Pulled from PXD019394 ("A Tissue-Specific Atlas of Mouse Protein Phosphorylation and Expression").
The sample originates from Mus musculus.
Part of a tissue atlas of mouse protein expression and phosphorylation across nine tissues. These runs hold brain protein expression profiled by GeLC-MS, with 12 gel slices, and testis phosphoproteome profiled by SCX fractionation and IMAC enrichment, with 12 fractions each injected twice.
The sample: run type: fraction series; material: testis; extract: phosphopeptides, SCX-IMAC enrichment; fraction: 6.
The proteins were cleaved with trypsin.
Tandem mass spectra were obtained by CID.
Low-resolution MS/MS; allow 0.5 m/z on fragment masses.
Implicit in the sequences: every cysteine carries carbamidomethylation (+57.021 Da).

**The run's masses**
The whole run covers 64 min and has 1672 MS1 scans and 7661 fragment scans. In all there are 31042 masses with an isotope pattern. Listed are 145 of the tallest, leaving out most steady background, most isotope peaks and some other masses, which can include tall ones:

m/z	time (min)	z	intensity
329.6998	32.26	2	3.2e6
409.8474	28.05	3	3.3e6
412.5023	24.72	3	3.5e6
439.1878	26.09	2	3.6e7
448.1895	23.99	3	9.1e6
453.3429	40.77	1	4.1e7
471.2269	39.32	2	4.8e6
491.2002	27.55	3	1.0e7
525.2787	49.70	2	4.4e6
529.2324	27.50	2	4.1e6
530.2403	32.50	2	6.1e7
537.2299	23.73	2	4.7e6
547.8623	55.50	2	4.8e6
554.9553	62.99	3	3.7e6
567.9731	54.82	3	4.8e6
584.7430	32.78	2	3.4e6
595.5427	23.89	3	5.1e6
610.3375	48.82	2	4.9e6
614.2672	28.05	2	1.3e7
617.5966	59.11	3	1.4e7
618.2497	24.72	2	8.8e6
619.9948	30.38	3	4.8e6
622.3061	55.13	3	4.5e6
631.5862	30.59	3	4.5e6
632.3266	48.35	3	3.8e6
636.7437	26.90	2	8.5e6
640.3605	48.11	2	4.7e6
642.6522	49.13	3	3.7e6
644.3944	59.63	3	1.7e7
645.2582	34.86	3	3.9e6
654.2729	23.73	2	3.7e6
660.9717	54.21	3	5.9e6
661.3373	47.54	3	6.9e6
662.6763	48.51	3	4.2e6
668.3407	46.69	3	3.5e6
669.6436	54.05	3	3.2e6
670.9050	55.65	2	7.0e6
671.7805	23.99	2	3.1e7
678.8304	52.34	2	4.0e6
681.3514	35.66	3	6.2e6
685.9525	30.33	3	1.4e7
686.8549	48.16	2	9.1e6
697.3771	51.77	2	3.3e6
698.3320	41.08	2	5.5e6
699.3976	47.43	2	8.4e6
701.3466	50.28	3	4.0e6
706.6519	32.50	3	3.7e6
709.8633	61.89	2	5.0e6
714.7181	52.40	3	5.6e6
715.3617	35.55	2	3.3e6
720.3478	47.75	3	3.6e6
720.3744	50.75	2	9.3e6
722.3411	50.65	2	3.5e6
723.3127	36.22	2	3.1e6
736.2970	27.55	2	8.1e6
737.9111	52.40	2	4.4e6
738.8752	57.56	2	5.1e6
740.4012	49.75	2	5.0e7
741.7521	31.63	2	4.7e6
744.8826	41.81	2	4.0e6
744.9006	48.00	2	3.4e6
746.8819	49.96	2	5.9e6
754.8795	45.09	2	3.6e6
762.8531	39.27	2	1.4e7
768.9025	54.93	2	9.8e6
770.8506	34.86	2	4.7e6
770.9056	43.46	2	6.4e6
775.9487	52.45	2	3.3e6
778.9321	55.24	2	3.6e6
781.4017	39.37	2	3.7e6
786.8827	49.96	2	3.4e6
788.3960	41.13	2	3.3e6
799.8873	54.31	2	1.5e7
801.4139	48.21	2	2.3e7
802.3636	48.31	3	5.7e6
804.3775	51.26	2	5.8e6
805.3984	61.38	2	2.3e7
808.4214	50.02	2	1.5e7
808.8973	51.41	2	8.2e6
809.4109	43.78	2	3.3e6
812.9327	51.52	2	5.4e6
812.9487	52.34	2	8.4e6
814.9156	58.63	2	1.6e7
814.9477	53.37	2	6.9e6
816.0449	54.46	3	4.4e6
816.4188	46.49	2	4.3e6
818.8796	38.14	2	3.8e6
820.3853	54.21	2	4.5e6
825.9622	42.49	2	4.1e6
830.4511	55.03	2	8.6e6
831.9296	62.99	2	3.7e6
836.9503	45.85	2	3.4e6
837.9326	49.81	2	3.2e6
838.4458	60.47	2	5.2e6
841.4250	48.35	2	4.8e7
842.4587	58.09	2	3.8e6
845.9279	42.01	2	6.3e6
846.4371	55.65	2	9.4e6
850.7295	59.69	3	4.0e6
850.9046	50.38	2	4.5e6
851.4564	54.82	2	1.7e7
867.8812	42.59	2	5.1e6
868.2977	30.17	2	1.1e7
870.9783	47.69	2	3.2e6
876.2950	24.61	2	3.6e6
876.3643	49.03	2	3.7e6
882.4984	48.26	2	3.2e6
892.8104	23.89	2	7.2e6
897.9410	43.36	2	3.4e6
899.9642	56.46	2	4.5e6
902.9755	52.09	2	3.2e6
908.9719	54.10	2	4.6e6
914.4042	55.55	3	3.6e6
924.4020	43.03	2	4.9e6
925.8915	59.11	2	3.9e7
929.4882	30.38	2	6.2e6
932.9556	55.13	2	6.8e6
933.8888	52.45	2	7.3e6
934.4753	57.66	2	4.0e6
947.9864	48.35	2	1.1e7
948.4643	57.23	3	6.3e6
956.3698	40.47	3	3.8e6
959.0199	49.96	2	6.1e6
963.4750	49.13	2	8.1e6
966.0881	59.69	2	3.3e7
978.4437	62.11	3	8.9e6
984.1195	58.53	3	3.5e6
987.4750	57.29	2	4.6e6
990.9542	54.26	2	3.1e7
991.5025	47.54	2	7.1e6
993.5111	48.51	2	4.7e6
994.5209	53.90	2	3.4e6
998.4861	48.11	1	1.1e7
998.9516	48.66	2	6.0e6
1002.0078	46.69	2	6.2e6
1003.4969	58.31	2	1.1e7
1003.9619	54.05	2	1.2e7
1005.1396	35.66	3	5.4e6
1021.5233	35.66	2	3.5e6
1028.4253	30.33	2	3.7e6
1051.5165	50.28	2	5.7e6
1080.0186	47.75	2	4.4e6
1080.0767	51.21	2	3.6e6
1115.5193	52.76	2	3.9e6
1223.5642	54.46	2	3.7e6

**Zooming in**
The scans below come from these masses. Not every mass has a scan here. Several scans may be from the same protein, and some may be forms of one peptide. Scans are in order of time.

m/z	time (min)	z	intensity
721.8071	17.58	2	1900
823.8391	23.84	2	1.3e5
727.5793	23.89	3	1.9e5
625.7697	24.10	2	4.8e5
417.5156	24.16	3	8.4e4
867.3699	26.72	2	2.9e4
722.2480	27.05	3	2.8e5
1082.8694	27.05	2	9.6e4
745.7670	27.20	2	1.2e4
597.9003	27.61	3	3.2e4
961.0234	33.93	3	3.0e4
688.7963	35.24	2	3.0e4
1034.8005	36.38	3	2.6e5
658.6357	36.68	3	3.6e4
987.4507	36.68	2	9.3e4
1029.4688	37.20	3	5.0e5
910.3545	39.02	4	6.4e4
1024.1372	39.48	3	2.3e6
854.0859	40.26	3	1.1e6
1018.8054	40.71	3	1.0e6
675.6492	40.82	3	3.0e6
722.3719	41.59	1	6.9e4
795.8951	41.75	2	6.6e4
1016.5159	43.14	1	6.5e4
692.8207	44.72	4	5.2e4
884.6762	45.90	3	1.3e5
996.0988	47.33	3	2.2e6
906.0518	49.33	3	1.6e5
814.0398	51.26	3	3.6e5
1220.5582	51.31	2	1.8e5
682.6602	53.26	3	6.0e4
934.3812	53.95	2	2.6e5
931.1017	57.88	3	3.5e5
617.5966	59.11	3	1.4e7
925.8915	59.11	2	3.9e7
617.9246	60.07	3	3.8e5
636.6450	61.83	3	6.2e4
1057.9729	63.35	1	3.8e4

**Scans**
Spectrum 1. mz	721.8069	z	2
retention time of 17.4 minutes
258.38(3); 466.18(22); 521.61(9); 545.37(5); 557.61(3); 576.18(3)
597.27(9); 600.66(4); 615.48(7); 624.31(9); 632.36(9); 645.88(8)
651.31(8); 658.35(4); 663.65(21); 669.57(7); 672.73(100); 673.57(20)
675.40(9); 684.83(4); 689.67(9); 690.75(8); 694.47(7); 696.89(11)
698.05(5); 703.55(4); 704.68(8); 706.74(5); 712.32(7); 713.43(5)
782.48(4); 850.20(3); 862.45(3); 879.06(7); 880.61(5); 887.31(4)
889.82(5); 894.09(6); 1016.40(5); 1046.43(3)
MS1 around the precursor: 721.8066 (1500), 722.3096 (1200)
Sequences that fit:
* AVQEKSS[+79.9663]S[+79.9663]PPPR (45%)
* AVQEKS[+79.9663]SS[+79.9663]PPPR (40%)
Fragment annotation, taking the likeliest candidate:
466.18: y4+
887.31: y7+
712.32: b7-H3PO4+
672.73: parent-H3PO4++

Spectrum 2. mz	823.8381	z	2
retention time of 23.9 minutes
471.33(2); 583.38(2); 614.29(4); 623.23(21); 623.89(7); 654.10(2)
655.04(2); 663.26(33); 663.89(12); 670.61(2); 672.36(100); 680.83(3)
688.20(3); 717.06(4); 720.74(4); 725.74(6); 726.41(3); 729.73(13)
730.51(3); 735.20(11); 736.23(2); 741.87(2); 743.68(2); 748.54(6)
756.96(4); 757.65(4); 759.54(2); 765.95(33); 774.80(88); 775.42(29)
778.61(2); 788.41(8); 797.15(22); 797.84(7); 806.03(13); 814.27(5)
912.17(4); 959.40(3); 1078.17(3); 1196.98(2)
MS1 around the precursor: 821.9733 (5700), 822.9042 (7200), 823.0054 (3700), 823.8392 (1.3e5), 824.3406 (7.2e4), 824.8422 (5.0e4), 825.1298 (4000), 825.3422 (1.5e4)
Sequences that fit:
* STDPGTEGS[+79.9663]PS[+79.9663]PVKK (90%)
Fragment annotation:
471.33: y4+
735.20: y6+
959.40: y8+
672.36: y12++
729.73: y13++
688.20: b7+
912.17: b9+
623.23: y12-H3PO4++
663.26: y12-H2O++
680.83: y13-H3PO4++
814.27: b9-H3PO4+
1078.17: b11-H3PO4+
774.80: parent-H3PO4++
736.23: y6+ M+1

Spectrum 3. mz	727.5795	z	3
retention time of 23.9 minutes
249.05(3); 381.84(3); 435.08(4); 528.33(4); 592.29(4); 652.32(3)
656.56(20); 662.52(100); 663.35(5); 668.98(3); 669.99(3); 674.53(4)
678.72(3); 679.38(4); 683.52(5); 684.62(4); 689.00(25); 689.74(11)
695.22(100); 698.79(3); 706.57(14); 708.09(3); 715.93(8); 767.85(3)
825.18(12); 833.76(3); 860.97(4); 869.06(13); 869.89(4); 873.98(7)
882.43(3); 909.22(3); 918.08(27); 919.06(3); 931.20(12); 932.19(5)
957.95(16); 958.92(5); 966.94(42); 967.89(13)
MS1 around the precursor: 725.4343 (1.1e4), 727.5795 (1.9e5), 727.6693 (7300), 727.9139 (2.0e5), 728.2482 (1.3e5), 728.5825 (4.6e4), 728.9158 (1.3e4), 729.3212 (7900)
Sequences that fit:
* TM[+15.9949]ADNS[+79.9663]S[+79.9663]DEYEEDNKEK (80%)
* TM[+15.9949]ADNS[+79.9663]SDEY[+79.9663]EEDNKEK (10%)
Fragment annotation, taking the likeliest candidate:
381.84: y6++
592.29: y9++
873.98: y13++
931.20: y14++
966.94: y15++
249.05: b2+
435.08: b4+
767.85: y12-H3PO4++
825.18: y13-H3PO4++
882.43: y14-H3PO4++
918.08: y15-H3PO4++
957.95: y15-H2O++
695.22: parent-H3PO4+++

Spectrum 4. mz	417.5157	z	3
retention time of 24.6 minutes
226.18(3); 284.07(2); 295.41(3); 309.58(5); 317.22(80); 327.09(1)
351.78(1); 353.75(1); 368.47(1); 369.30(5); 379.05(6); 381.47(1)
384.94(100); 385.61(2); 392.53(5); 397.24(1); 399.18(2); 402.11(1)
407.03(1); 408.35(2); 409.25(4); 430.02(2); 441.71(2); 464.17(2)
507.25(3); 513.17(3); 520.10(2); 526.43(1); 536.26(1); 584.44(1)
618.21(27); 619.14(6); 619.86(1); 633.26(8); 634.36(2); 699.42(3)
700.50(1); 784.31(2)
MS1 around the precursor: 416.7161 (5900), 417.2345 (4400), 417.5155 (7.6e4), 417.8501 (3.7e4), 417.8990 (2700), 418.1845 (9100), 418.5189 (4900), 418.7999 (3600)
Sequences that fit:
* KPS[+79.9663]PQPS[+79.9663]PPR (99%)
Fragment annotation:
369.30: y3+
633.26: y5+
317.22: y5++
226.18: b2+
618.21: b5+
464.17: y8-H3PO4++
784.31: b7-H3PO4+
384.94: parent-H3PO4+++
619.14: b5+ M+1
634.36: y5+ M+1

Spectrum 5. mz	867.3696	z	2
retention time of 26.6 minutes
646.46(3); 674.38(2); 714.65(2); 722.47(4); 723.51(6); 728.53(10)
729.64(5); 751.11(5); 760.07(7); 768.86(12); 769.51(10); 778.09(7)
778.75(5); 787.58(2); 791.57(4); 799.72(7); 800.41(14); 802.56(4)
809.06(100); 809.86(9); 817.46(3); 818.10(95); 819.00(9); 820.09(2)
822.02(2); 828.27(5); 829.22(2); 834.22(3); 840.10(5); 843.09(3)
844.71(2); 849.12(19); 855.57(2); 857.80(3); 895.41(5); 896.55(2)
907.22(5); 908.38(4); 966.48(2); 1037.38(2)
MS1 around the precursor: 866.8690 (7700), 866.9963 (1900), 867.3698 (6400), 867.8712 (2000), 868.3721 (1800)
Sequences that fit:
* ASEGPS[+79.9663]SAAS[+79.9663]PAGTVKR via the M+1 peak (45%)
* ASEGPSS[+79.9663]AAS[+79.9663]PAGTVKR via the M+1 peak (40%)
Fragment annotation, taking the likeliest candidate:
728.53: y7+
895.41: y8+
907.22: b10-H3PO4+
818.10: parent-H3PO4++
729.64: y7+ M+1
896.55: y8+ M+1

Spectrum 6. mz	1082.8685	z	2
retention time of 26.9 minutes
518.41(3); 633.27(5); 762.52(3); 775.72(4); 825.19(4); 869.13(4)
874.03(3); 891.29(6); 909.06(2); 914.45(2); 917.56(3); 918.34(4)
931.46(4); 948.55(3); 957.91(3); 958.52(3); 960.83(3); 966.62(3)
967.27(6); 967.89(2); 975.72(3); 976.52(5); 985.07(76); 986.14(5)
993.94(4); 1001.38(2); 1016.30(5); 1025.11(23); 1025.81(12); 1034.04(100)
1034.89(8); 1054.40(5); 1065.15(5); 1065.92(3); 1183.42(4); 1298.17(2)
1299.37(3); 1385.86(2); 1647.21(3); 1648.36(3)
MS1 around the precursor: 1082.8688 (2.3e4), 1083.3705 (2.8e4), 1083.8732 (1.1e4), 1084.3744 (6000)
Sequences that fit:
* TMADNS[+79.9663]S[+79.9663]DEYEEDNKEK (95%)
Fragment annotation:
633.27: y5+
891.29: y7+
1054.40: y8+
1183.42: y9+
931.46: y14++
960.83: b16-H3PO4++
1034.04: parent-H3PO4++

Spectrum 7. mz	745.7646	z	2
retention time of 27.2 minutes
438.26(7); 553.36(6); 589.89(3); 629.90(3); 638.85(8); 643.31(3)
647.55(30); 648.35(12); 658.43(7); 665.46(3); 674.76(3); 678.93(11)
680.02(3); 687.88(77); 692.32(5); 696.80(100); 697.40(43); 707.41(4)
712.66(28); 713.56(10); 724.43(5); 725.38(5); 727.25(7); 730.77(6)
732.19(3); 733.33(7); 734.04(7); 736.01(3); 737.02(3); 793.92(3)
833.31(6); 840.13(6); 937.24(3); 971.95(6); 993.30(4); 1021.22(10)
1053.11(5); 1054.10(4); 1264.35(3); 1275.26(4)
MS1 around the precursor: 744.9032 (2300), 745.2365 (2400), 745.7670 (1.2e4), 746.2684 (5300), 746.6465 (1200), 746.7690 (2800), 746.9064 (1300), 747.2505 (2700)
Sequences that fit: none found

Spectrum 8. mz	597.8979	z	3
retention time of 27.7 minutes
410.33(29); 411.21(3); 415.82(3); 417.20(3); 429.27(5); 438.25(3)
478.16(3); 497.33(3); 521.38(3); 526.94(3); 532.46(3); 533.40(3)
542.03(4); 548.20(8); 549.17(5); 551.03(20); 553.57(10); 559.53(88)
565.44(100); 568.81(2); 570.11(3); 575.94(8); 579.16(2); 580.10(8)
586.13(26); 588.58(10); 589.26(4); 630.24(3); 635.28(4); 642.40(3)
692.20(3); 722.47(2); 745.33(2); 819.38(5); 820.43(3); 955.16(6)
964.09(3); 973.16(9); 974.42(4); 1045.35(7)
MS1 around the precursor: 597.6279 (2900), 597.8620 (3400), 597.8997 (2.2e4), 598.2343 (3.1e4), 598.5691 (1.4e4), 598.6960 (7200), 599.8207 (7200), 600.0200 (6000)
Sequences that fit:
* RNSS[+79.9663]S[+79.9663]PPSPSSMNQR (40%)
* RNS[+79.9663]SS[+79.9663]PPSPSSMNQR (25%)
* RNSSS[+79.9663]PPS[+79.9663]PSSMNQR (15%)
* RNSS[+79.9663]SPPS[+79.9663]PSSMNQR (5%)
Fragment annotation, taking the likeliest candidate:
417.20: y3+
548.20: y4+
635.28: y5+
819.38: y7+
410.33: y7++
551.03: y10++
692.20: b5+
973.16: b8+
579.16: b10++
745.33: b13++
438.25: b8-H3PO4++
565.44: parent-H3PO4+++
820.43: y7+ M+1

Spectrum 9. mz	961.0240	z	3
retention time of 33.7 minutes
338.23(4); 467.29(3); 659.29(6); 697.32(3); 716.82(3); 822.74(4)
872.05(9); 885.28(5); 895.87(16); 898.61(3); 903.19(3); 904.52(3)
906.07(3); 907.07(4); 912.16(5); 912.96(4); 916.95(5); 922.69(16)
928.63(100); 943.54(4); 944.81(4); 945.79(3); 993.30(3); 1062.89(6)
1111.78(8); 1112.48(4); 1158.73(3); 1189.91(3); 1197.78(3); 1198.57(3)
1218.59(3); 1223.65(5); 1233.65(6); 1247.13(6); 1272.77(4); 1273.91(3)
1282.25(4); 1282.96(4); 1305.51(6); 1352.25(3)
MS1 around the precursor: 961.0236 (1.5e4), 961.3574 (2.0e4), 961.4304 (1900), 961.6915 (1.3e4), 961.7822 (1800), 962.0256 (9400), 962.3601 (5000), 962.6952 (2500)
Sequences that fit:
* GLM[+15.9949]AGGRPEGQY[+79.9663]SEDEDT[+79.9663]DTEEYR (40%)
* GLM[+15.9949]AGGRPEGQYS[+79.9663]EDEDT[+79.9663]DTEEYR (35%)
* GLM[+15.9949]AGGRPEGQYS[+79.9663]EDEDTDT[+79.9663]EEYR (10%)
* GLM[+15.9949]AGGRPEGQY[+79.9663]SEDEDTDT[+79.9663]EEYR (10%)
Fragment annotation, taking the likeliest candidate:
338.23: y2+
467.29: y3+
697.32: y5+
993.30: y7+
1352.25: y10+
1111.78: y17++
1189.91: y18++
1218.59: y19++
1247.13: y20++
659.29: b7+
885.28: b9+
944.81: b17++
1062.89: y17-H3PO4++
1233.65: y21-H3PO4++
872.05: y22-H3PO4+++
1223.65: b22-H3PO4++
928.63: parent-H3PO4+++

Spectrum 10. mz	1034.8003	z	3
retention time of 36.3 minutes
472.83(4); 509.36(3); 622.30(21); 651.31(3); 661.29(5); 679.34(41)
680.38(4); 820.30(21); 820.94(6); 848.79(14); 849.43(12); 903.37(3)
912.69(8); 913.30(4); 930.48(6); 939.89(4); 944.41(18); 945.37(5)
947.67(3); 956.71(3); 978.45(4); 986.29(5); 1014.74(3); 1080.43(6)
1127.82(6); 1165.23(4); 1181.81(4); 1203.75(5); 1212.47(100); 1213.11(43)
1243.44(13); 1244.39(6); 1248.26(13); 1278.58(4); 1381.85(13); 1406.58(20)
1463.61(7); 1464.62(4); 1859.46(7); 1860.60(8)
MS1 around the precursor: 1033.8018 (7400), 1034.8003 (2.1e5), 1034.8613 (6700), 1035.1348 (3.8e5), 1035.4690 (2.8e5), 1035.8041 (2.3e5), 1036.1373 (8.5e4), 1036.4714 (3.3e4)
Sequences that fit:
* GLP[+15.9949]GPP[+15.9949]GAP[+15.9949]GPQGFQGPP[+15.9949]GEP[+15.9949]GEP[+15.9949]GGSGPM[+15.9949]GPR (35%)
Fragment annotation:
944.41: y10+
472.83: y10++
1243.44: y13+
622.30: y13++
820.30: y17++
848.79: y18++
912.69: y19++
986.29: y20++
1014.74: y21++
1212.47: y25++
1248.26: y26++
1381.85: y29++
679.34: b8+
849.43: b10+
1278.58: b14+
1406.58: b15+
1463.61: b16+
930.48: b20++
1165.23: b25++
661.29: b8-H2O+
651.31: a8+
680.38: b8+ M+1
945.37: y10+ M+1
1244.39: y13+ M+1

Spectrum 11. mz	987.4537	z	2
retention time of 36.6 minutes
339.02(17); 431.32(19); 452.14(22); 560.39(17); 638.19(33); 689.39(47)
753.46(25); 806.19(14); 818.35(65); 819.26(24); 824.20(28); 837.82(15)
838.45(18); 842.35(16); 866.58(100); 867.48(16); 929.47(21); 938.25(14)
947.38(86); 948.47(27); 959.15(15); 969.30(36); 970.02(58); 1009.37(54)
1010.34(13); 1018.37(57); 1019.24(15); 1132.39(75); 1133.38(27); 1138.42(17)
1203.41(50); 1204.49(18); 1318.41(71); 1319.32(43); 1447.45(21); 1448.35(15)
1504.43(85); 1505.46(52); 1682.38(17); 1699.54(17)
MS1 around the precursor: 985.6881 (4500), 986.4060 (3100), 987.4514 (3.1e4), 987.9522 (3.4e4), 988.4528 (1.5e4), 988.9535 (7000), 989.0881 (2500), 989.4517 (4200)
Sequences that fit:
* ELGGLGEDANAEEEEGVQK (99%)
Fragment annotation:
431.32: y4+
560.39: y5+
689.39: y6+
818.35: y7+
947.38: y8+
1018.37: y9+
1132.39: y10+
1203.41: y11+
1318.41: y12+
1447.45: y13+
1504.43: y14+
837.82: y16++
866.58: y17++
842.35: b9+
1699.54: b17+
339.02: b4-H2O+
452.14: b5-H2O+
638.19: b7-H2O+
824.20: b9-H2O+
938.25: b10-H2O+
1009.37: b11-H2O+
1138.42: b12-H2O+
819.26: y7+ M+1
948.47: y8+ M+1
1019.24: y9+ M+1
1133.38: y10+ M+1
1204.49: y11+ M+1
1319.32: y12+ M+1
1448.35: y13+ M+1
1505.46: y14+ M+1

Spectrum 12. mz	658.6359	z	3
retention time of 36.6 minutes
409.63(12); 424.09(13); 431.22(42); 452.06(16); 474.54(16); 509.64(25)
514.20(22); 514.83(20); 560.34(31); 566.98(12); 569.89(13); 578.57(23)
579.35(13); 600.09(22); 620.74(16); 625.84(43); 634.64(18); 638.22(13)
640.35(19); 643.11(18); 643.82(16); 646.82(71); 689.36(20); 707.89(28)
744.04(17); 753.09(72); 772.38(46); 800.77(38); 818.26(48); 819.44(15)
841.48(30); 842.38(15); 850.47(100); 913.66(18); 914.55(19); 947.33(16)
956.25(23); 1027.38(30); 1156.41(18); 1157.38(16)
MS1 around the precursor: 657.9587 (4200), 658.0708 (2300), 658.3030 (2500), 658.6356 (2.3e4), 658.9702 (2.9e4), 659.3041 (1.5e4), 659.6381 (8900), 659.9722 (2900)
The same neutral mass as scan 11, at another charge and at about the same time. Recurring here: that scan's y4+, y5+, y6+, y7+ and y8+.
Sequences that fit:
* ELGGLGEDANAEEEEGVQK (90%)
Fragment annotation:
431.22: y4+
560.34: y5+
689.36: y6+
818.26: y7+
409.63: y7++
947.33: y8+
509.64: y9++
566.98: y10++
753.09: y14++
956.25: b10+
1027.38: b11+
514.20: b11++
1156.41: b12+
578.57: b12++
643.11: b13++
707.89: b14++
772.38: b15++
800.77: b16++
850.47: b17++
638.22: b7-H2O+
569.89: b12-H2O++
841.48: b17-H2O++
819.44: y7+ M+1
1157.38: b12+ M+1

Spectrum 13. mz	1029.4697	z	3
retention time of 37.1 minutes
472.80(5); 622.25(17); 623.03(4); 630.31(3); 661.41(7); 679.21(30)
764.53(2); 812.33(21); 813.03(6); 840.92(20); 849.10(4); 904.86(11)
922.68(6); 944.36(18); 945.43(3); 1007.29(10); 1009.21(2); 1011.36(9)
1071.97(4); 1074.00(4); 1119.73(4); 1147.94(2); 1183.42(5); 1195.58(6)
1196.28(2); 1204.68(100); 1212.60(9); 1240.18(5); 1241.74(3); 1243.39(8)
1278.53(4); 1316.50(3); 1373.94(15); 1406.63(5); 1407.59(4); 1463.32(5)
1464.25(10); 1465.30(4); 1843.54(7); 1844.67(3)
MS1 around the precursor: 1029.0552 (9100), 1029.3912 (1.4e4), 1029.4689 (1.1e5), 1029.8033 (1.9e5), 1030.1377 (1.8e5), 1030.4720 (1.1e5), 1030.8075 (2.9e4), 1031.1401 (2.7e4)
Sequences that fit:
* GLP[+15.9949]GPP[+15.9949]GAP[+15.9949]GPQGFQGPPGEP[+15.9949]GEP[+15.9949]GGSGPM[+15.9949]GPR (40%)
Fragment annotation:
630.31: y6+
944.36: y10+
472.80: y10++
1243.39: y13+
622.25: y13++
812.33: y17++
840.92: y18++
904.86: y19++
1204.68: y25++
1240.18: y26++
1373.94: y29++
679.21: b8+
1278.53: b14+
1406.63: b15+
1843.54: b20+
1071.97: b23++
1195.58: y25-H2O++
1007.29: b22++ or y21++
945.43: y10+ M+1
1407.59: b15+ M+1
1844.67: b20+ M+1

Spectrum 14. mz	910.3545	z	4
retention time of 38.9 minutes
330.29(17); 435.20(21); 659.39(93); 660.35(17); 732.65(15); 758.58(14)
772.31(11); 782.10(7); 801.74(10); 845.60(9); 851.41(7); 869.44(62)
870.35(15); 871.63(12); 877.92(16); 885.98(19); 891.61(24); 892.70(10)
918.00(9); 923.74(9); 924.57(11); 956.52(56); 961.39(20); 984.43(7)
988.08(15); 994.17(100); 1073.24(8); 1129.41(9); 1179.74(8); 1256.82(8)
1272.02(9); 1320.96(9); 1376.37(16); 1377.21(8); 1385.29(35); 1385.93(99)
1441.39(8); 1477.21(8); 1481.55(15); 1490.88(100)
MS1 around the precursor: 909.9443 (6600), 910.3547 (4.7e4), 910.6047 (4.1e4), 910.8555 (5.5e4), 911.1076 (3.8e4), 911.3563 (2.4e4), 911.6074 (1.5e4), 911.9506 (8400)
Sequences that fit:
* SQSELDDQHDYDS[+79.9663]VAS[+79.9663]DEDTDQEPLPSAGATR (20%)
* SQSELDDQHDYDSVAS[+79.9663]DEDT[+79.9663]DQEPLPSAGATR (20%)
* SQSELDDQHDYDS[+79.9663]VASDEDT[+79.9663]DQEPLPSAGATR (10%)
* SQSELDDQHDY[+79.9663]DSVAS[+79.9663]DEDTDQEPLPSAGATR (5%)
Fragment annotation, taking the likeliest candidate:
659.39: y7+
772.31: y8+
869.44: y9+
435.20: y9++
1256.82: b21++
1320.96: b22++
1385.93: b23++
1490.88: b25++
801.74: b14-H3PO4++
1272.02: b22-H3PO4++
1376.37: b23-H2O++
330.29: y7++ or y3-NH3+
870.35: y9+ M+1

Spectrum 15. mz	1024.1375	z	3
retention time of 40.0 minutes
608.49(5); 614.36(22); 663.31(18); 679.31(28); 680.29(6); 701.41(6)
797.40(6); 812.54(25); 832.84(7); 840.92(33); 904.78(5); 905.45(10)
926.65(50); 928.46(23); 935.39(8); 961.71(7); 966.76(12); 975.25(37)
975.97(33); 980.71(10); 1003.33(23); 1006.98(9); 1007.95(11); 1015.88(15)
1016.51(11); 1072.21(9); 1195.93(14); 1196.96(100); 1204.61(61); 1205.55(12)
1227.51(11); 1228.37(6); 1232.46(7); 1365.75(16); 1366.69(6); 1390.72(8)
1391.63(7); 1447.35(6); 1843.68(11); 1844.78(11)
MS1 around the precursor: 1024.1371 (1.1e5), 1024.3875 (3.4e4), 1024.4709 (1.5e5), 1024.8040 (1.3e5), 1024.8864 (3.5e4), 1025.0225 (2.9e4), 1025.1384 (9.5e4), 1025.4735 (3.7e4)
Sequences that fit:
* GLP[+15.9949]GPPGAP[+15.9949]GPQGFQGPP[+15.9949]GEP[+15.9949]GEP[+15.9949]GGSGPMGPR (15%)
* GLP[+15.9949]GPP[+15.9949]GAPGPQGFQGPP[+15.9949]GEP[+15.9949]GEP[+15.9949]GGSGPMGPR (10%)
* GLPGPP[+15.9949]GAP[+15.9949]GPQGFQGPP[+15.9949]GEP[+15.9949]GEP[+15.9949]GGSGPMGPR (10%)
Fragment annotation, taking the likeliest candidate:
614.36: y6+
701.41: y7+
928.46: y10+
1227.51: y13+
812.54: y17++
840.92: y18++
904.78: y19++
1006.98: y21++
1204.61: y25++
1365.75: y29++
663.31: b8+
1390.72: b15+
1843.68: b20+
1007.95: b22++
1072.21: b23++
797.40: y9-H2O+
1195.93: y25-H2O++ or y25-NH3++
1228.37: y13+ M+1
1391.63: b15+ M+1
1844.78: b20+ M+1

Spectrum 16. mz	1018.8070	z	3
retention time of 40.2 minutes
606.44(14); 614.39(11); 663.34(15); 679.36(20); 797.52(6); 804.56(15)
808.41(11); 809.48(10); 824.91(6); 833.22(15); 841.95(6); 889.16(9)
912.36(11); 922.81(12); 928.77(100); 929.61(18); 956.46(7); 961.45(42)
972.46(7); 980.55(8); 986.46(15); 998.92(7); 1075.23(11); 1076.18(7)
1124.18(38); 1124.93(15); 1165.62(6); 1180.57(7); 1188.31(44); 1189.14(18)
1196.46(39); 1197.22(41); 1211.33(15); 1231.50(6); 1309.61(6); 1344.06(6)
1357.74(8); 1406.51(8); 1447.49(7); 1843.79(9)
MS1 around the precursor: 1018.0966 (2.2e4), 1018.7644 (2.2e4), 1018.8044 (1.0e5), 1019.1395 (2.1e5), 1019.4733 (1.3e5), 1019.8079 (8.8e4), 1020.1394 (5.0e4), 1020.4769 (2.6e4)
Sequences that fit:
* GLP[+15.9949]GPPGAP[+15.9949]GPQGFQGPP[+15.9949]GEPGEP[+15.9949]GGSGPMGPR (20%)
* GLP[+15.9949]GPP[+15.9949]GAPGPQGFQGPP[+15.9949]GEPGEP[+15.9949]GGSGPMGPR (10%)
Fragment annotation, taking the likeliest candidate:
614.39: y6+
1211.33: y13+
606.44: y13++
804.56: y17++
998.92: y21++
1196.46: y25++
1357.74: y29++
663.34: b8+
1447.49: b16+
1843.79: b20+
922.81: b20++
797.52: y9-H2O+
961.45: y20-H2O++
912.36: b11-H2O+
833.22: y18++ or b10+
928.77: y10+ or b31+++

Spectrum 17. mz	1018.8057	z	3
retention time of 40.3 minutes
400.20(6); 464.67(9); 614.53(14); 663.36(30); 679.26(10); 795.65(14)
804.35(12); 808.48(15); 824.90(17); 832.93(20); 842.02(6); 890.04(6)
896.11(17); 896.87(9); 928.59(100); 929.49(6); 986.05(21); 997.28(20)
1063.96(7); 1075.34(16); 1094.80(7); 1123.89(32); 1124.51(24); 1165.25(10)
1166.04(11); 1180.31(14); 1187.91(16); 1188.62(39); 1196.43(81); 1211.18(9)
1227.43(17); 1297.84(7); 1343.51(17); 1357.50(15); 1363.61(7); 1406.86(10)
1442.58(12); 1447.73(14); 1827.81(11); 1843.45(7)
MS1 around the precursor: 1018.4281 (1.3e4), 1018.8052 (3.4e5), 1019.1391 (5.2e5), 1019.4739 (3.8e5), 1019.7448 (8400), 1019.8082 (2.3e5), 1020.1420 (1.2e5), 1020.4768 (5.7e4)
Sequences that fit:
* GLP[+15.9949]GPPGAP[+15.9949]GPQGFQGPPGEP[+15.9949]GEP[+15.9949]GGSGPMGPR (35%)
Fragment annotation:
928.59: y10+
464.67: y10++
1227.43: y13+
679.26: y14++
804.35: y17++
832.93: y18++
1196.43: y25++
1357.50: y29++
1442.58: y31++
663.36: b8+
1447.73: b16+
1827.81: b20+
1063.96: b23++
1363.61: b30++
795.65: y17-H2O++
614.53: y13++ or y6+
1187.91: y25-H2O++ or y25-NH3++
929.49: y10+ M+1

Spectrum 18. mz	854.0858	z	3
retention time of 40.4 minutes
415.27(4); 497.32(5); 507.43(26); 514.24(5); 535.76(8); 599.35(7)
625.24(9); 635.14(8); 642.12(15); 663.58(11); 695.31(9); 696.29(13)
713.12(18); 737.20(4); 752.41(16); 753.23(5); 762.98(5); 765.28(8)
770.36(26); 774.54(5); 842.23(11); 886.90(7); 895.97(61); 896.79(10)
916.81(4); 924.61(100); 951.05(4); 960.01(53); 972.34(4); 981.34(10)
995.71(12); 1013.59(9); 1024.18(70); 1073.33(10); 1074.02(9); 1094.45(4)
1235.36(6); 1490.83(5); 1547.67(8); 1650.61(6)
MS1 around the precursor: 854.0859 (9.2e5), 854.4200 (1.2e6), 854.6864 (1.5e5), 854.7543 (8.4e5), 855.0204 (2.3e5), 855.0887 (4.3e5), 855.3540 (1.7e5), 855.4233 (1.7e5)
Sequences that fit:
* GNDGAVGAAGPP[+15.9949]GPTGPTGPP[+15.9949]GFPGAVGAK (30%)
Fragment annotation:
599.35: y7+
1013.59: y11+
507.43: y11++
535.76: y12++
663.58: y15++
895.97: y20++
924.61: y21++
960.01: y22++
995.71: y23++
1024.18: y24++
1073.33: y25++
415.27: b5+
514.24: b6+
770.36: b10+
1490.83: b18+
1547.67: b19+
774.54: b19++
981.34: b23++
1094.45: b26++
886.90: y20-H2O++
951.05: y22-H2O++
497.32: b6-NH3+
625.24: b8-NH3+
696.29: b9-NH3+
752.41: b10-H2O+
765.28: b19-H2O++
972.34: b23-H2O++
695.31: b9-H2O+ or b17++
753.23: b10-H2O+ M+1

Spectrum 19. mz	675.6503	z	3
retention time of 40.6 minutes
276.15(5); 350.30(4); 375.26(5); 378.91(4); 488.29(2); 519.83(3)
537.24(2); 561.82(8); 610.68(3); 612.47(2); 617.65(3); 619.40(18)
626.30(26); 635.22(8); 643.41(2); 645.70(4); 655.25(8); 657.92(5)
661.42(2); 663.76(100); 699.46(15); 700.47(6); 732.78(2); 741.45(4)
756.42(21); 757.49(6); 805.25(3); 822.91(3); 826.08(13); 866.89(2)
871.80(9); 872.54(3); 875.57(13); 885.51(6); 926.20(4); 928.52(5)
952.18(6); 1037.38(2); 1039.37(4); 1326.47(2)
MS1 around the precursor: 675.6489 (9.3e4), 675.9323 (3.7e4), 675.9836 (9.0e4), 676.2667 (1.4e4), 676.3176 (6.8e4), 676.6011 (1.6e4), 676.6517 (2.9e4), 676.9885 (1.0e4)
Sequences that fit:
* [+43.0058]-AADKDTCFSTEGPNLVTR (75%)
Fragment annotation:
276.15: y2+
375.26: y3+
488.29: y4+
699.46: y6+
350.30: y6++
756.42: y7+
378.91: y7++
885.51: y8+
537.24: y10++
741.45: y13++
805.25: b7+
1039.37: b9+
635.22: b11++
1326.47: b12+
663.76: b12++
826.08: b15++
875.57: b16++
926.20: b17++
561.82: b10-H2O++
626.30: b11-H2O++
655.25: b12-NH3++ or b12-H2O++
700.47: y6+ M+1
757.49: y7+ M+1

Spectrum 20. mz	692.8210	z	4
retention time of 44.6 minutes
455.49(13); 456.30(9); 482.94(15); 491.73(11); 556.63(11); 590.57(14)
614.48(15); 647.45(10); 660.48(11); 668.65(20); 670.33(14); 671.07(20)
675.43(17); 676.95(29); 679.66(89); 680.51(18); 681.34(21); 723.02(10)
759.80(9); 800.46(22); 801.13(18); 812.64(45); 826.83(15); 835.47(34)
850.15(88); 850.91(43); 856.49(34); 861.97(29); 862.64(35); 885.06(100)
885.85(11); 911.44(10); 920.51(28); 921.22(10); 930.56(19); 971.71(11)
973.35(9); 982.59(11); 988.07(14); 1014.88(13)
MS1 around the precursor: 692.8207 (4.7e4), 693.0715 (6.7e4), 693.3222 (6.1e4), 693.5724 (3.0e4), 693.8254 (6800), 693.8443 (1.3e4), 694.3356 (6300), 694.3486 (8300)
Sequences that fit:
* ALLASTAISTAVDNSGSGDKPSSVS[+79.9663]HSE (20%)
* ALLASTAISTAVDNSGSGDKPSSVSHS[+79.9663]E (20%)
* ALLASTAISTAVDNSGSGDKPSS[+79.9663]VSHSE (15%)
* ALLASTAISTAVDNSGSGDKPS[+79.9663]SVSHSE (10%)
Fragment annotation, taking the likeliest candidate:
835.47: y16++
885.06: y17++
590.57: y17+++
920.51: y18++
1014.88: y20++
930.56: b20++
982.59: b11-H2O+
911.44: b10-H2O+ or y18-H2O++
668.65: parent-H3PO4++++

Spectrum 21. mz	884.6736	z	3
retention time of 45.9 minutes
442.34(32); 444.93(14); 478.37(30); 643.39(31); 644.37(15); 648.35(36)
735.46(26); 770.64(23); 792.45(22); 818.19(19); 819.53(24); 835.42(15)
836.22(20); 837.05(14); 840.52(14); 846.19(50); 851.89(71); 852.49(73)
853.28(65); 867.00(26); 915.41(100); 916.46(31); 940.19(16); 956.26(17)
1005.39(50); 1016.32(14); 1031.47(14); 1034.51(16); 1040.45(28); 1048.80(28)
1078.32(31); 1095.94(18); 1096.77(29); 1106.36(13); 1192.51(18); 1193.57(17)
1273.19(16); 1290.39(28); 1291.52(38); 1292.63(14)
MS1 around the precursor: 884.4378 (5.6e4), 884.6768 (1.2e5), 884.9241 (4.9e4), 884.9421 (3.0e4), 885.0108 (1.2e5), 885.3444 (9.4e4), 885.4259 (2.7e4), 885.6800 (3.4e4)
Sequences that fit:
* [-17.0265]-QFSVQAEDERES[+79.9663]TDDES[+79.9663]NPLGR (30%)
* [-17.0265]-QFSVQAEDERES[+79.9663]T[+79.9663]DDESNPLGR (20%)
* [-17.0265]-QFSVQAEDEREST[+79.9663]DDES[+79.9663]NPLGR (15%)
* [-17.0265]-QFS[+79.9663]VQAEDERES[+79.9663]TDDESNPLGR (10%)
Fragment annotation, taking the likeliest candidate:
442.34: y4+
818.19: y13++
940.19: y15++
735.46: b12++
1048.80: b17++
1106.36: b18++
835.42: y7-NH3+
1031.47: y17-H2O++
956.26: y16-H3PO4++ or b16-H2O++

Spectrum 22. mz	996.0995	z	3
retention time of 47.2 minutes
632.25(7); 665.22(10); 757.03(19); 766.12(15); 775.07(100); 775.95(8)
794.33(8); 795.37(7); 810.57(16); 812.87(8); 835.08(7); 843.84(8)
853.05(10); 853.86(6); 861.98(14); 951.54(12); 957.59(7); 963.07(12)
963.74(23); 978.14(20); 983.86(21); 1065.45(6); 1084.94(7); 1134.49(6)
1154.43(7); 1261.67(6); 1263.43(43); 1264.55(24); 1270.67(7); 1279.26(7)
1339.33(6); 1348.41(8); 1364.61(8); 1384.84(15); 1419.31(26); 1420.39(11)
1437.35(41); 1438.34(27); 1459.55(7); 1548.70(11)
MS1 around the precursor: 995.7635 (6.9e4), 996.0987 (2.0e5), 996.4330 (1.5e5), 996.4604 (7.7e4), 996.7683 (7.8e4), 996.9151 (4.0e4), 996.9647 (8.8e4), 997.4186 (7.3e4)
Sequences that fit:
* SNS[+79.9663]FSDEREFSAPSTPTGTLEFAGGDAK via the M+1 peak (35%)
* SNSFS[+79.9663]DEREFSAPSTPTGTLEFAGGDAK via the M+1 peak (30%)
* S[+79.9663]NSFSDEREFSAPSTPTGTLEFAGGDAK via the M+1 peak (20%)
Fragment annotation, taking the likeliest candidate:
665.22: y7+
794.33: y8+
1065.45: y11+
1263.43: y13+
632.25: y13++
1364.61: y14+
1548.70: y16+
775.07: y16++
810.57: y17++
1134.49: y22++
1279.26: b10+
1437.35: b12+
861.98: b15++
1384.84: b26++
1348.41: b11-H2O+
812.87: b15-H3PO4++
963.07: parent-H3PO4+++
1264.55: y13+ M+1
1438.34: b12+ M+1

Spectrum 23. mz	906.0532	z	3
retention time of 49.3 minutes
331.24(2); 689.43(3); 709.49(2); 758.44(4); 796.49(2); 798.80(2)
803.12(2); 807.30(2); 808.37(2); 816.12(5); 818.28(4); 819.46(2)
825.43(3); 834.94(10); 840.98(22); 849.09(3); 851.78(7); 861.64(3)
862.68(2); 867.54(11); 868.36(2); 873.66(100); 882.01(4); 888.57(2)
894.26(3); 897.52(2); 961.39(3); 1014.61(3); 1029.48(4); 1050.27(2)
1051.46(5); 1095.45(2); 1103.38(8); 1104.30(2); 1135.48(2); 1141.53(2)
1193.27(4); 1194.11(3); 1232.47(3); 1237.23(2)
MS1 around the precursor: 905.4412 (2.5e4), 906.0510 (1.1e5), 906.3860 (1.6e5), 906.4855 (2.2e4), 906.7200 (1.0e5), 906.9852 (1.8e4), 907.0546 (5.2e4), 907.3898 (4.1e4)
Sequences that fit:
* GDLKS[+79.9663]SKAS[+79.9663]LGS[+79.9663]LEGEVEAEASSPK (30%)
* GDLKSS[+79.9663]KAS[+79.9663]LGS[+79.9663]LEGEVEAEASSPK (20%)
* GDLKS[+79.9663]S[+79.9663]KASLGS[+79.9663]LEGEVEAEASSPK (20%)
* GDLKS[+79.9663]S[+79.9663]KAS[+79.9663]LGSLEGEVEAEASSPK (20%)
Fragment annotation, taking the likeliest candidate:
331.24: y3+
689.43: y7+
818.28: y8+
1103.38: y11+
1232.47: y12+
796.49: b7+
867.54: b8+
807.30: b14++
1014.61: b18++
1029.48: y10-NH3+
758.44: b14-H3PO4++
873.66: parent-H3PO4+++
819.46: y8+ M+1
868.36: b8+ M+1
1104.30: y11+ M+1

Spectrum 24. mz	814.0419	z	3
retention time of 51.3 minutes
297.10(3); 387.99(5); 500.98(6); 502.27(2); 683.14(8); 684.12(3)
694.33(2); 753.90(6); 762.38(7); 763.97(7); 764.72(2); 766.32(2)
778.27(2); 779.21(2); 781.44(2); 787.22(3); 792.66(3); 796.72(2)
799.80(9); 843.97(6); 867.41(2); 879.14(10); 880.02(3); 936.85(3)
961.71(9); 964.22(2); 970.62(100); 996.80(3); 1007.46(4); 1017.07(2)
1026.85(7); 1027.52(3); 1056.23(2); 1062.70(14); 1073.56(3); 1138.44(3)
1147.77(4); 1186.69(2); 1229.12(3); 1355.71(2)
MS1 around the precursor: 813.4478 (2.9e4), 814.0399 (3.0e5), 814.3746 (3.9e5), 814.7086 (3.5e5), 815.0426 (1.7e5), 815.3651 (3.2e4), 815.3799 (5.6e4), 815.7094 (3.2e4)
Sequences that fit:
* [+43.0058]-LCAIPNLRENYGELADCCTK (85%)
Fragment annotation:
683.14: y5+
867.41: y7+
970.62: y16++
1026.85: y17++
1062.70: y18++
387.99: b3+
500.98: b4+
787.22: b13++
843.97: b14++
879.14: b15++
936.85: b16++
1017.07: b17++
1138.44: b19-H2O++
799.80: y13-NH3++ or y13-H2O++
961.71: y16-H2O++ or y16-NH3++
684.12: y5+ M+1

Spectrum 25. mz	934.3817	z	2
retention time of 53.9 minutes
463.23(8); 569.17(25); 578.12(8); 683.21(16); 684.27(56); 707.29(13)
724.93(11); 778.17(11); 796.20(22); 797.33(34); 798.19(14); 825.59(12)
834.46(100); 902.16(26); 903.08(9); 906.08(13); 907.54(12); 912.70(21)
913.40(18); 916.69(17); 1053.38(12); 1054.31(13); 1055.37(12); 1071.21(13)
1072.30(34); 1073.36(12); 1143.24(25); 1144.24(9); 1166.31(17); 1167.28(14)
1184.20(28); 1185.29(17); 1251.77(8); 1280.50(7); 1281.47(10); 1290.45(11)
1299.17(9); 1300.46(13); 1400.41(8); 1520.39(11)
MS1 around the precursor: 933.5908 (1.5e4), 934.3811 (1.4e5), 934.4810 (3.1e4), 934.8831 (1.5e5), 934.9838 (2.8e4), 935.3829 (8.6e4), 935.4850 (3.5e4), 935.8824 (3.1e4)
Sequences that fit: not identified

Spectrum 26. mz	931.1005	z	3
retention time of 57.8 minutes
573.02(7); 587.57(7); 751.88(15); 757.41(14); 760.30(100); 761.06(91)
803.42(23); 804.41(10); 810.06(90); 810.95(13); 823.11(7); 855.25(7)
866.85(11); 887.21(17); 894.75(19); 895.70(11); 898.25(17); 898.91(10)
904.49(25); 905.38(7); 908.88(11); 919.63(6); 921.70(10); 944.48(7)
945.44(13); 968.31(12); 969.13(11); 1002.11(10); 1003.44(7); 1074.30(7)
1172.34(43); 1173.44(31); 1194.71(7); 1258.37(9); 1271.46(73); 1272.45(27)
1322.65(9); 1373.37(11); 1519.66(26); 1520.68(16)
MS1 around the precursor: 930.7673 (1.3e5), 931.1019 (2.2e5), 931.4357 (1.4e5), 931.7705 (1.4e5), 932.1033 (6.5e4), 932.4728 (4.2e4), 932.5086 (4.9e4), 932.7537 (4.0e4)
Sequences that fit:
* SES[+79.9663]KEDVFGLVPFEEITGSQQQQK via the M+1 peak (65%)
* S[+79.9663]ESKEDVFGLVPFEEITGSQQQQK via the M+1 peak (35%)
Fragment annotation, taking the likeliest candidate:
803.42: y7+
1519.66: y13+
760.30: y13++
810.06: y14++
866.85: y15++
968.31: y17++
855.25: b7+
1002.11: b8+
1172.34: b10+
1271.46: b11+
823.11: b14++
1194.71: b21++
1322.65: b23++
757.41: b7-H3PO4+
1074.30: b10-H3PO4+
587.57: b11-H3PO4++
945.44: b17-H3PO4++
894.75: y16++ or b16-H3PO4++
904.49: y8+ or b8-H3PO4+
898.25: parent-H3PO4+++
804.41: y7+ M+1
1173.44: b10+ M+1
1272.45: b11+ M+1
1520.68: y13+ M+1

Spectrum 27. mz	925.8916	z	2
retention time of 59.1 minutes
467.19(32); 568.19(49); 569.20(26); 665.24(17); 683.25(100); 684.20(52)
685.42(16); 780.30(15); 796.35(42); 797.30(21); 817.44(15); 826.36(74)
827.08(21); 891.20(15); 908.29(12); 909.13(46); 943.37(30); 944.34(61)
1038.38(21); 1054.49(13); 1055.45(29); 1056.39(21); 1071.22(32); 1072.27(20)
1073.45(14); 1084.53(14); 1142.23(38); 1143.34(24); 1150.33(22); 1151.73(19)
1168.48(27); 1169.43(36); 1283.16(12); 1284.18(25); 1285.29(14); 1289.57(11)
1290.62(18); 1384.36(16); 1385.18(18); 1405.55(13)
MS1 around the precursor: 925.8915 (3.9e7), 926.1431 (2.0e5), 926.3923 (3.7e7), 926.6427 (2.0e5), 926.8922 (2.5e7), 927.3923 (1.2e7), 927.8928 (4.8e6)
Sequences that fit:
* TVMDDFAQFLDTCCK (99%)
Fragment annotation:
467.19: y3+
568.19: y4+
683.25: y5+
796.35: y6+
943.37: y7+
1289.57: y10+
780.30: b7+
908.29: b8+
1055.45: b9+
1168.48: b10+
665.24: y5-H2O+
1054.49: y8-NH3+
1038.38: b9-NH3+
684.20: y5+ M+1
797.30: y6+ M+1
1056.39: b9+ M+1

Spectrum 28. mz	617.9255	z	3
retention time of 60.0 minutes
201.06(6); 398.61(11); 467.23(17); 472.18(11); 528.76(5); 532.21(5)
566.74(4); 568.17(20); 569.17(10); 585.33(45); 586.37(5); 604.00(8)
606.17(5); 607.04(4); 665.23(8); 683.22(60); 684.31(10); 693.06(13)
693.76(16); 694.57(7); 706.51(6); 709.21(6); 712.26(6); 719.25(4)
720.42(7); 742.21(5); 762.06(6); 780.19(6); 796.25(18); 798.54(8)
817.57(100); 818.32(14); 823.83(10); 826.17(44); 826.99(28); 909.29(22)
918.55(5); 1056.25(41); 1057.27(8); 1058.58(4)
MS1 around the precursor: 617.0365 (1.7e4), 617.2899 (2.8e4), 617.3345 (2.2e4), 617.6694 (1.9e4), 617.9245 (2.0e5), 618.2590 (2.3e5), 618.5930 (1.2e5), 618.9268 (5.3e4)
Against scan 27, this peptide measures about 0.99 Da heavier. Shared peaks include that scan's b7+, y3+, y4+, y5+ and y6+.
Sequences that fit:
* TVMDDFAQ[+0.9840]FLDTCCK (98%)
Fragment annotation:
467.23: y3+
568.17: y4+
683.22: y5+
796.25: y6+
398.61: y6++
472.18: y7++
826.17: y13++
201.06: b2+
709.21: b6+
780.19: b7+
909.29: b8+
1056.25: b9+
528.76: b9++
585.33: b10++
693.76: b12++
665.23: y5-H2O+
569.17: y4+ M+1
684.31: y5+ M+1
1057.27: b9+ M+1

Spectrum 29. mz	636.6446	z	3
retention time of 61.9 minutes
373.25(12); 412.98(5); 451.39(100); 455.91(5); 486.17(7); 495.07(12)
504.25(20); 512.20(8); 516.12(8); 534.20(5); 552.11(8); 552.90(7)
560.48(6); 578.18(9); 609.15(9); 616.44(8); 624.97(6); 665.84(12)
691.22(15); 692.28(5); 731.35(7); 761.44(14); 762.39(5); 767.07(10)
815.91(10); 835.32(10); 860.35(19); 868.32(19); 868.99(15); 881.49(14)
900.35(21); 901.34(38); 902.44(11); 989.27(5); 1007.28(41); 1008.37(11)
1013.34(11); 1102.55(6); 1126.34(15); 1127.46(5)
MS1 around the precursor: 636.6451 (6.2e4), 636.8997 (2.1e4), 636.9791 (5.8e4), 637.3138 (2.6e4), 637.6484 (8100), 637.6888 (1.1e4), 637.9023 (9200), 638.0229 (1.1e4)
Sequences that fit:
* [+43.0058]-EATEKEFEPLLNWMK (85%)
Fragment annotation:
578.18: y4+
691.22: y5+
901.34: y7+
451.39: y7++
868.32: y14++
731.35: b6+
1007.28: b8+
504.25: b8++
609.15: b10++
665.84: b11++
815.91: b13++
881.49: b14++
1013.34: y8-NH3+
455.91: b4-H2O+
989.27: b8-H2O+
495.07: b8-H2O++
692.28: y5+ M+1
902.44: y7+ M+1
1008.37: b8+ M+1

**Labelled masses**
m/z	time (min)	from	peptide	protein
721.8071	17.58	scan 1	AVQEKSS[+79.9663]S[+79.9663]PPPR (site uncertain)	Thrap3
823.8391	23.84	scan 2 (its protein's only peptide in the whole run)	STDPGTEGS[+79.9663]PS[+79.9663]PVKK	Zfp646 (rests on one peptide)
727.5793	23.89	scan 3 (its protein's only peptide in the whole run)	TM[+15.9949]ADNS[+79.9663]S[+79.9663]DEYEEDNKEK (site uncertain)	Ift46 (rests on one peptide)
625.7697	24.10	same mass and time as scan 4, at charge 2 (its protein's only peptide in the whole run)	KPS[+79.9663]PQPS[+79.9663]PPR	Ccnk (rests on one peptide)
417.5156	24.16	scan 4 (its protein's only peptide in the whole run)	KPS[+79.9663]PQPS[+79.9663]PPR	Ccnk (rests on one peptide)
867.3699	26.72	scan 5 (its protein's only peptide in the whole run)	ASEGPS[+79.9663]SAAS[+79.9663]PAGTVKR via the M+1 peak (only a guess)	Urb1, if the peptide is right (rests on one peptide)
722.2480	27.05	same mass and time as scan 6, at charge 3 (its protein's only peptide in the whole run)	TMADNS[+79.9663]S[+79.9663]DEYEEDNKEK	Ift46 (rests on one peptide)
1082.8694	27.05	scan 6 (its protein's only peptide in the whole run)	TMADNS[+79.9663]S[+79.9663]DEYEEDNKEK	Ift46 (rests on one peptide)
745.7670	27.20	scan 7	unassigned	-
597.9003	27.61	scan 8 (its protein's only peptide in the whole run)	RNSS[+79.9663]S[+79.9663]PPSPSSMNQR (site uncertain)	Irf2bp2 (rests on one peptide)
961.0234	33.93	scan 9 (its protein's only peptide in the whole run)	GLM[+15.9949]AGGRPEGQY[+79.9663]SEDEDT[+79.9663]DTEEYR (site uncertain)	Ric8a (rests on one peptide)
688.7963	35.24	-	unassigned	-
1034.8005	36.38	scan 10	GLP[+15.9949]GPP[+15.9949]GAP[+15.9949]GPQGFQGPP[+15.9949]GEP[+15.9949]GEP[+15.9949]GGSGPM[+15.9949]GPR (only a guess)	Col1a1, if the peptide is right
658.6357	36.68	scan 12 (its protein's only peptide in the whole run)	ELGGLGEDANAEEEEGVQK	Cnpy3 (rests on one peptide)
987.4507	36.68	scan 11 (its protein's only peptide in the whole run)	ELGGLGEDANAEEEEGVQK	Cnpy3 (rests on one peptide)
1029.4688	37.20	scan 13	GLP[+15.9949]GPP[+15.9949]GAP[+15.9949]GPQGFQGPPGEP[+15.9949]GEP[+15.9949]GGSGPM[+15.9949]GPR (only a guess)	Col1a1, if the peptide is right
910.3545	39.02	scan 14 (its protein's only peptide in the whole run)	SQSELDDQHDYDS[+79.9663]VAS[+79.9663]DEDTDQEPLPSAGATR (only a guess)	Git1, if the peptide is right (rests on one peptide)
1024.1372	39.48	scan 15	GLP[+15.9949]GPPGAP[+15.9949]GPQGFQGPP[+15.9949]GEP[+15.9949]GEP[+15.9949]GGSGPMGPR (only a guess)	Col1a1, if the peptide is right
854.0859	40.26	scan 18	GNDGAVGAAGPP[+15.9949]GPTGPTGPP[+15.9949]GFPGAVGAK (only a guess)	Col1a1, if the peptide is right
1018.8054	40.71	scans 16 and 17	GLP[+15.9949]GPPGAP[+15.9949]GPQGFQGPPGEP[+15.9949]GEP[+15.9949]GGSGPMGPR (only a guess)	Col1a1, if the peptide is right
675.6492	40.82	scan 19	[+43.0058]-AADKDTCFSTEGPNLVTR (uncertain)	Alb, if the peptide is right
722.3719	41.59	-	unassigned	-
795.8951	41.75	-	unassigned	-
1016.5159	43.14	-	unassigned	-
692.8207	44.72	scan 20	ALLASTAISTAVDNSGSGDKPSSVS[+79.9663]HSE (only a guess)	Magea13, if the peptide is right
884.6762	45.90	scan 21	[-17.0265]-QFSVQAEDERES[+79.9663]TDDES[+79.9663]NPLGR (only a guess)	Trip12, if the peptide is right
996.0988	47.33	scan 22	SNS[+79.9663]FSDEREFSAPSTPTGTLEFAGGDAK via the M+1 peak (site uncertain)	Ahnak
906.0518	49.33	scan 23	GDLKS[+79.9663]SKAS[+79.9663]LGS[+79.9663]LEGEVEAEASSPK (site uncertain)	Ahnak
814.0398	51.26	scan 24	[+43.0058]-LCAIPNLRENYGELADCCTK	Alb
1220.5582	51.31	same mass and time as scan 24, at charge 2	[+43.0058]-LCAIPNLRENYGELADCCTK	Alb
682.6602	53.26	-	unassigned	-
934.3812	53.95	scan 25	unassigned	-
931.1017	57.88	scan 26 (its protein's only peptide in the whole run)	SES[+79.9663]KEDVFGLVPFEEITGSQQQQK via the M+1 peak (site uncertain)	Bmp2k (rests on one peptide)
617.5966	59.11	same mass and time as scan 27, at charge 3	TVMDDFAQFLDTCCK	Alb
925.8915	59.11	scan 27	TVMDDFAQFLDTCCK	Alb
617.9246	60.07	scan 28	TVMDDFAQ[+0.9840]FLDTCCK	Alb
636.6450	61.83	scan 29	[+43.0058]-EATEKEFEPLLNWMK	Hsp90b1
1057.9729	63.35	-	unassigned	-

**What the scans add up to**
- Scans 22 and 23: 2 peptides of AHNAK nucleoprotein (Ahnak, E9Q616). These scans cover residues 5514-5538 and 5553-5580 of its 5656 residues.
- Scans 24, 27 and 28: 2 peptides of Albumin (Alb, P07724). These scans cover residues 98-117 and 570-584 of its 608 residues. Scan 19 may belong here too.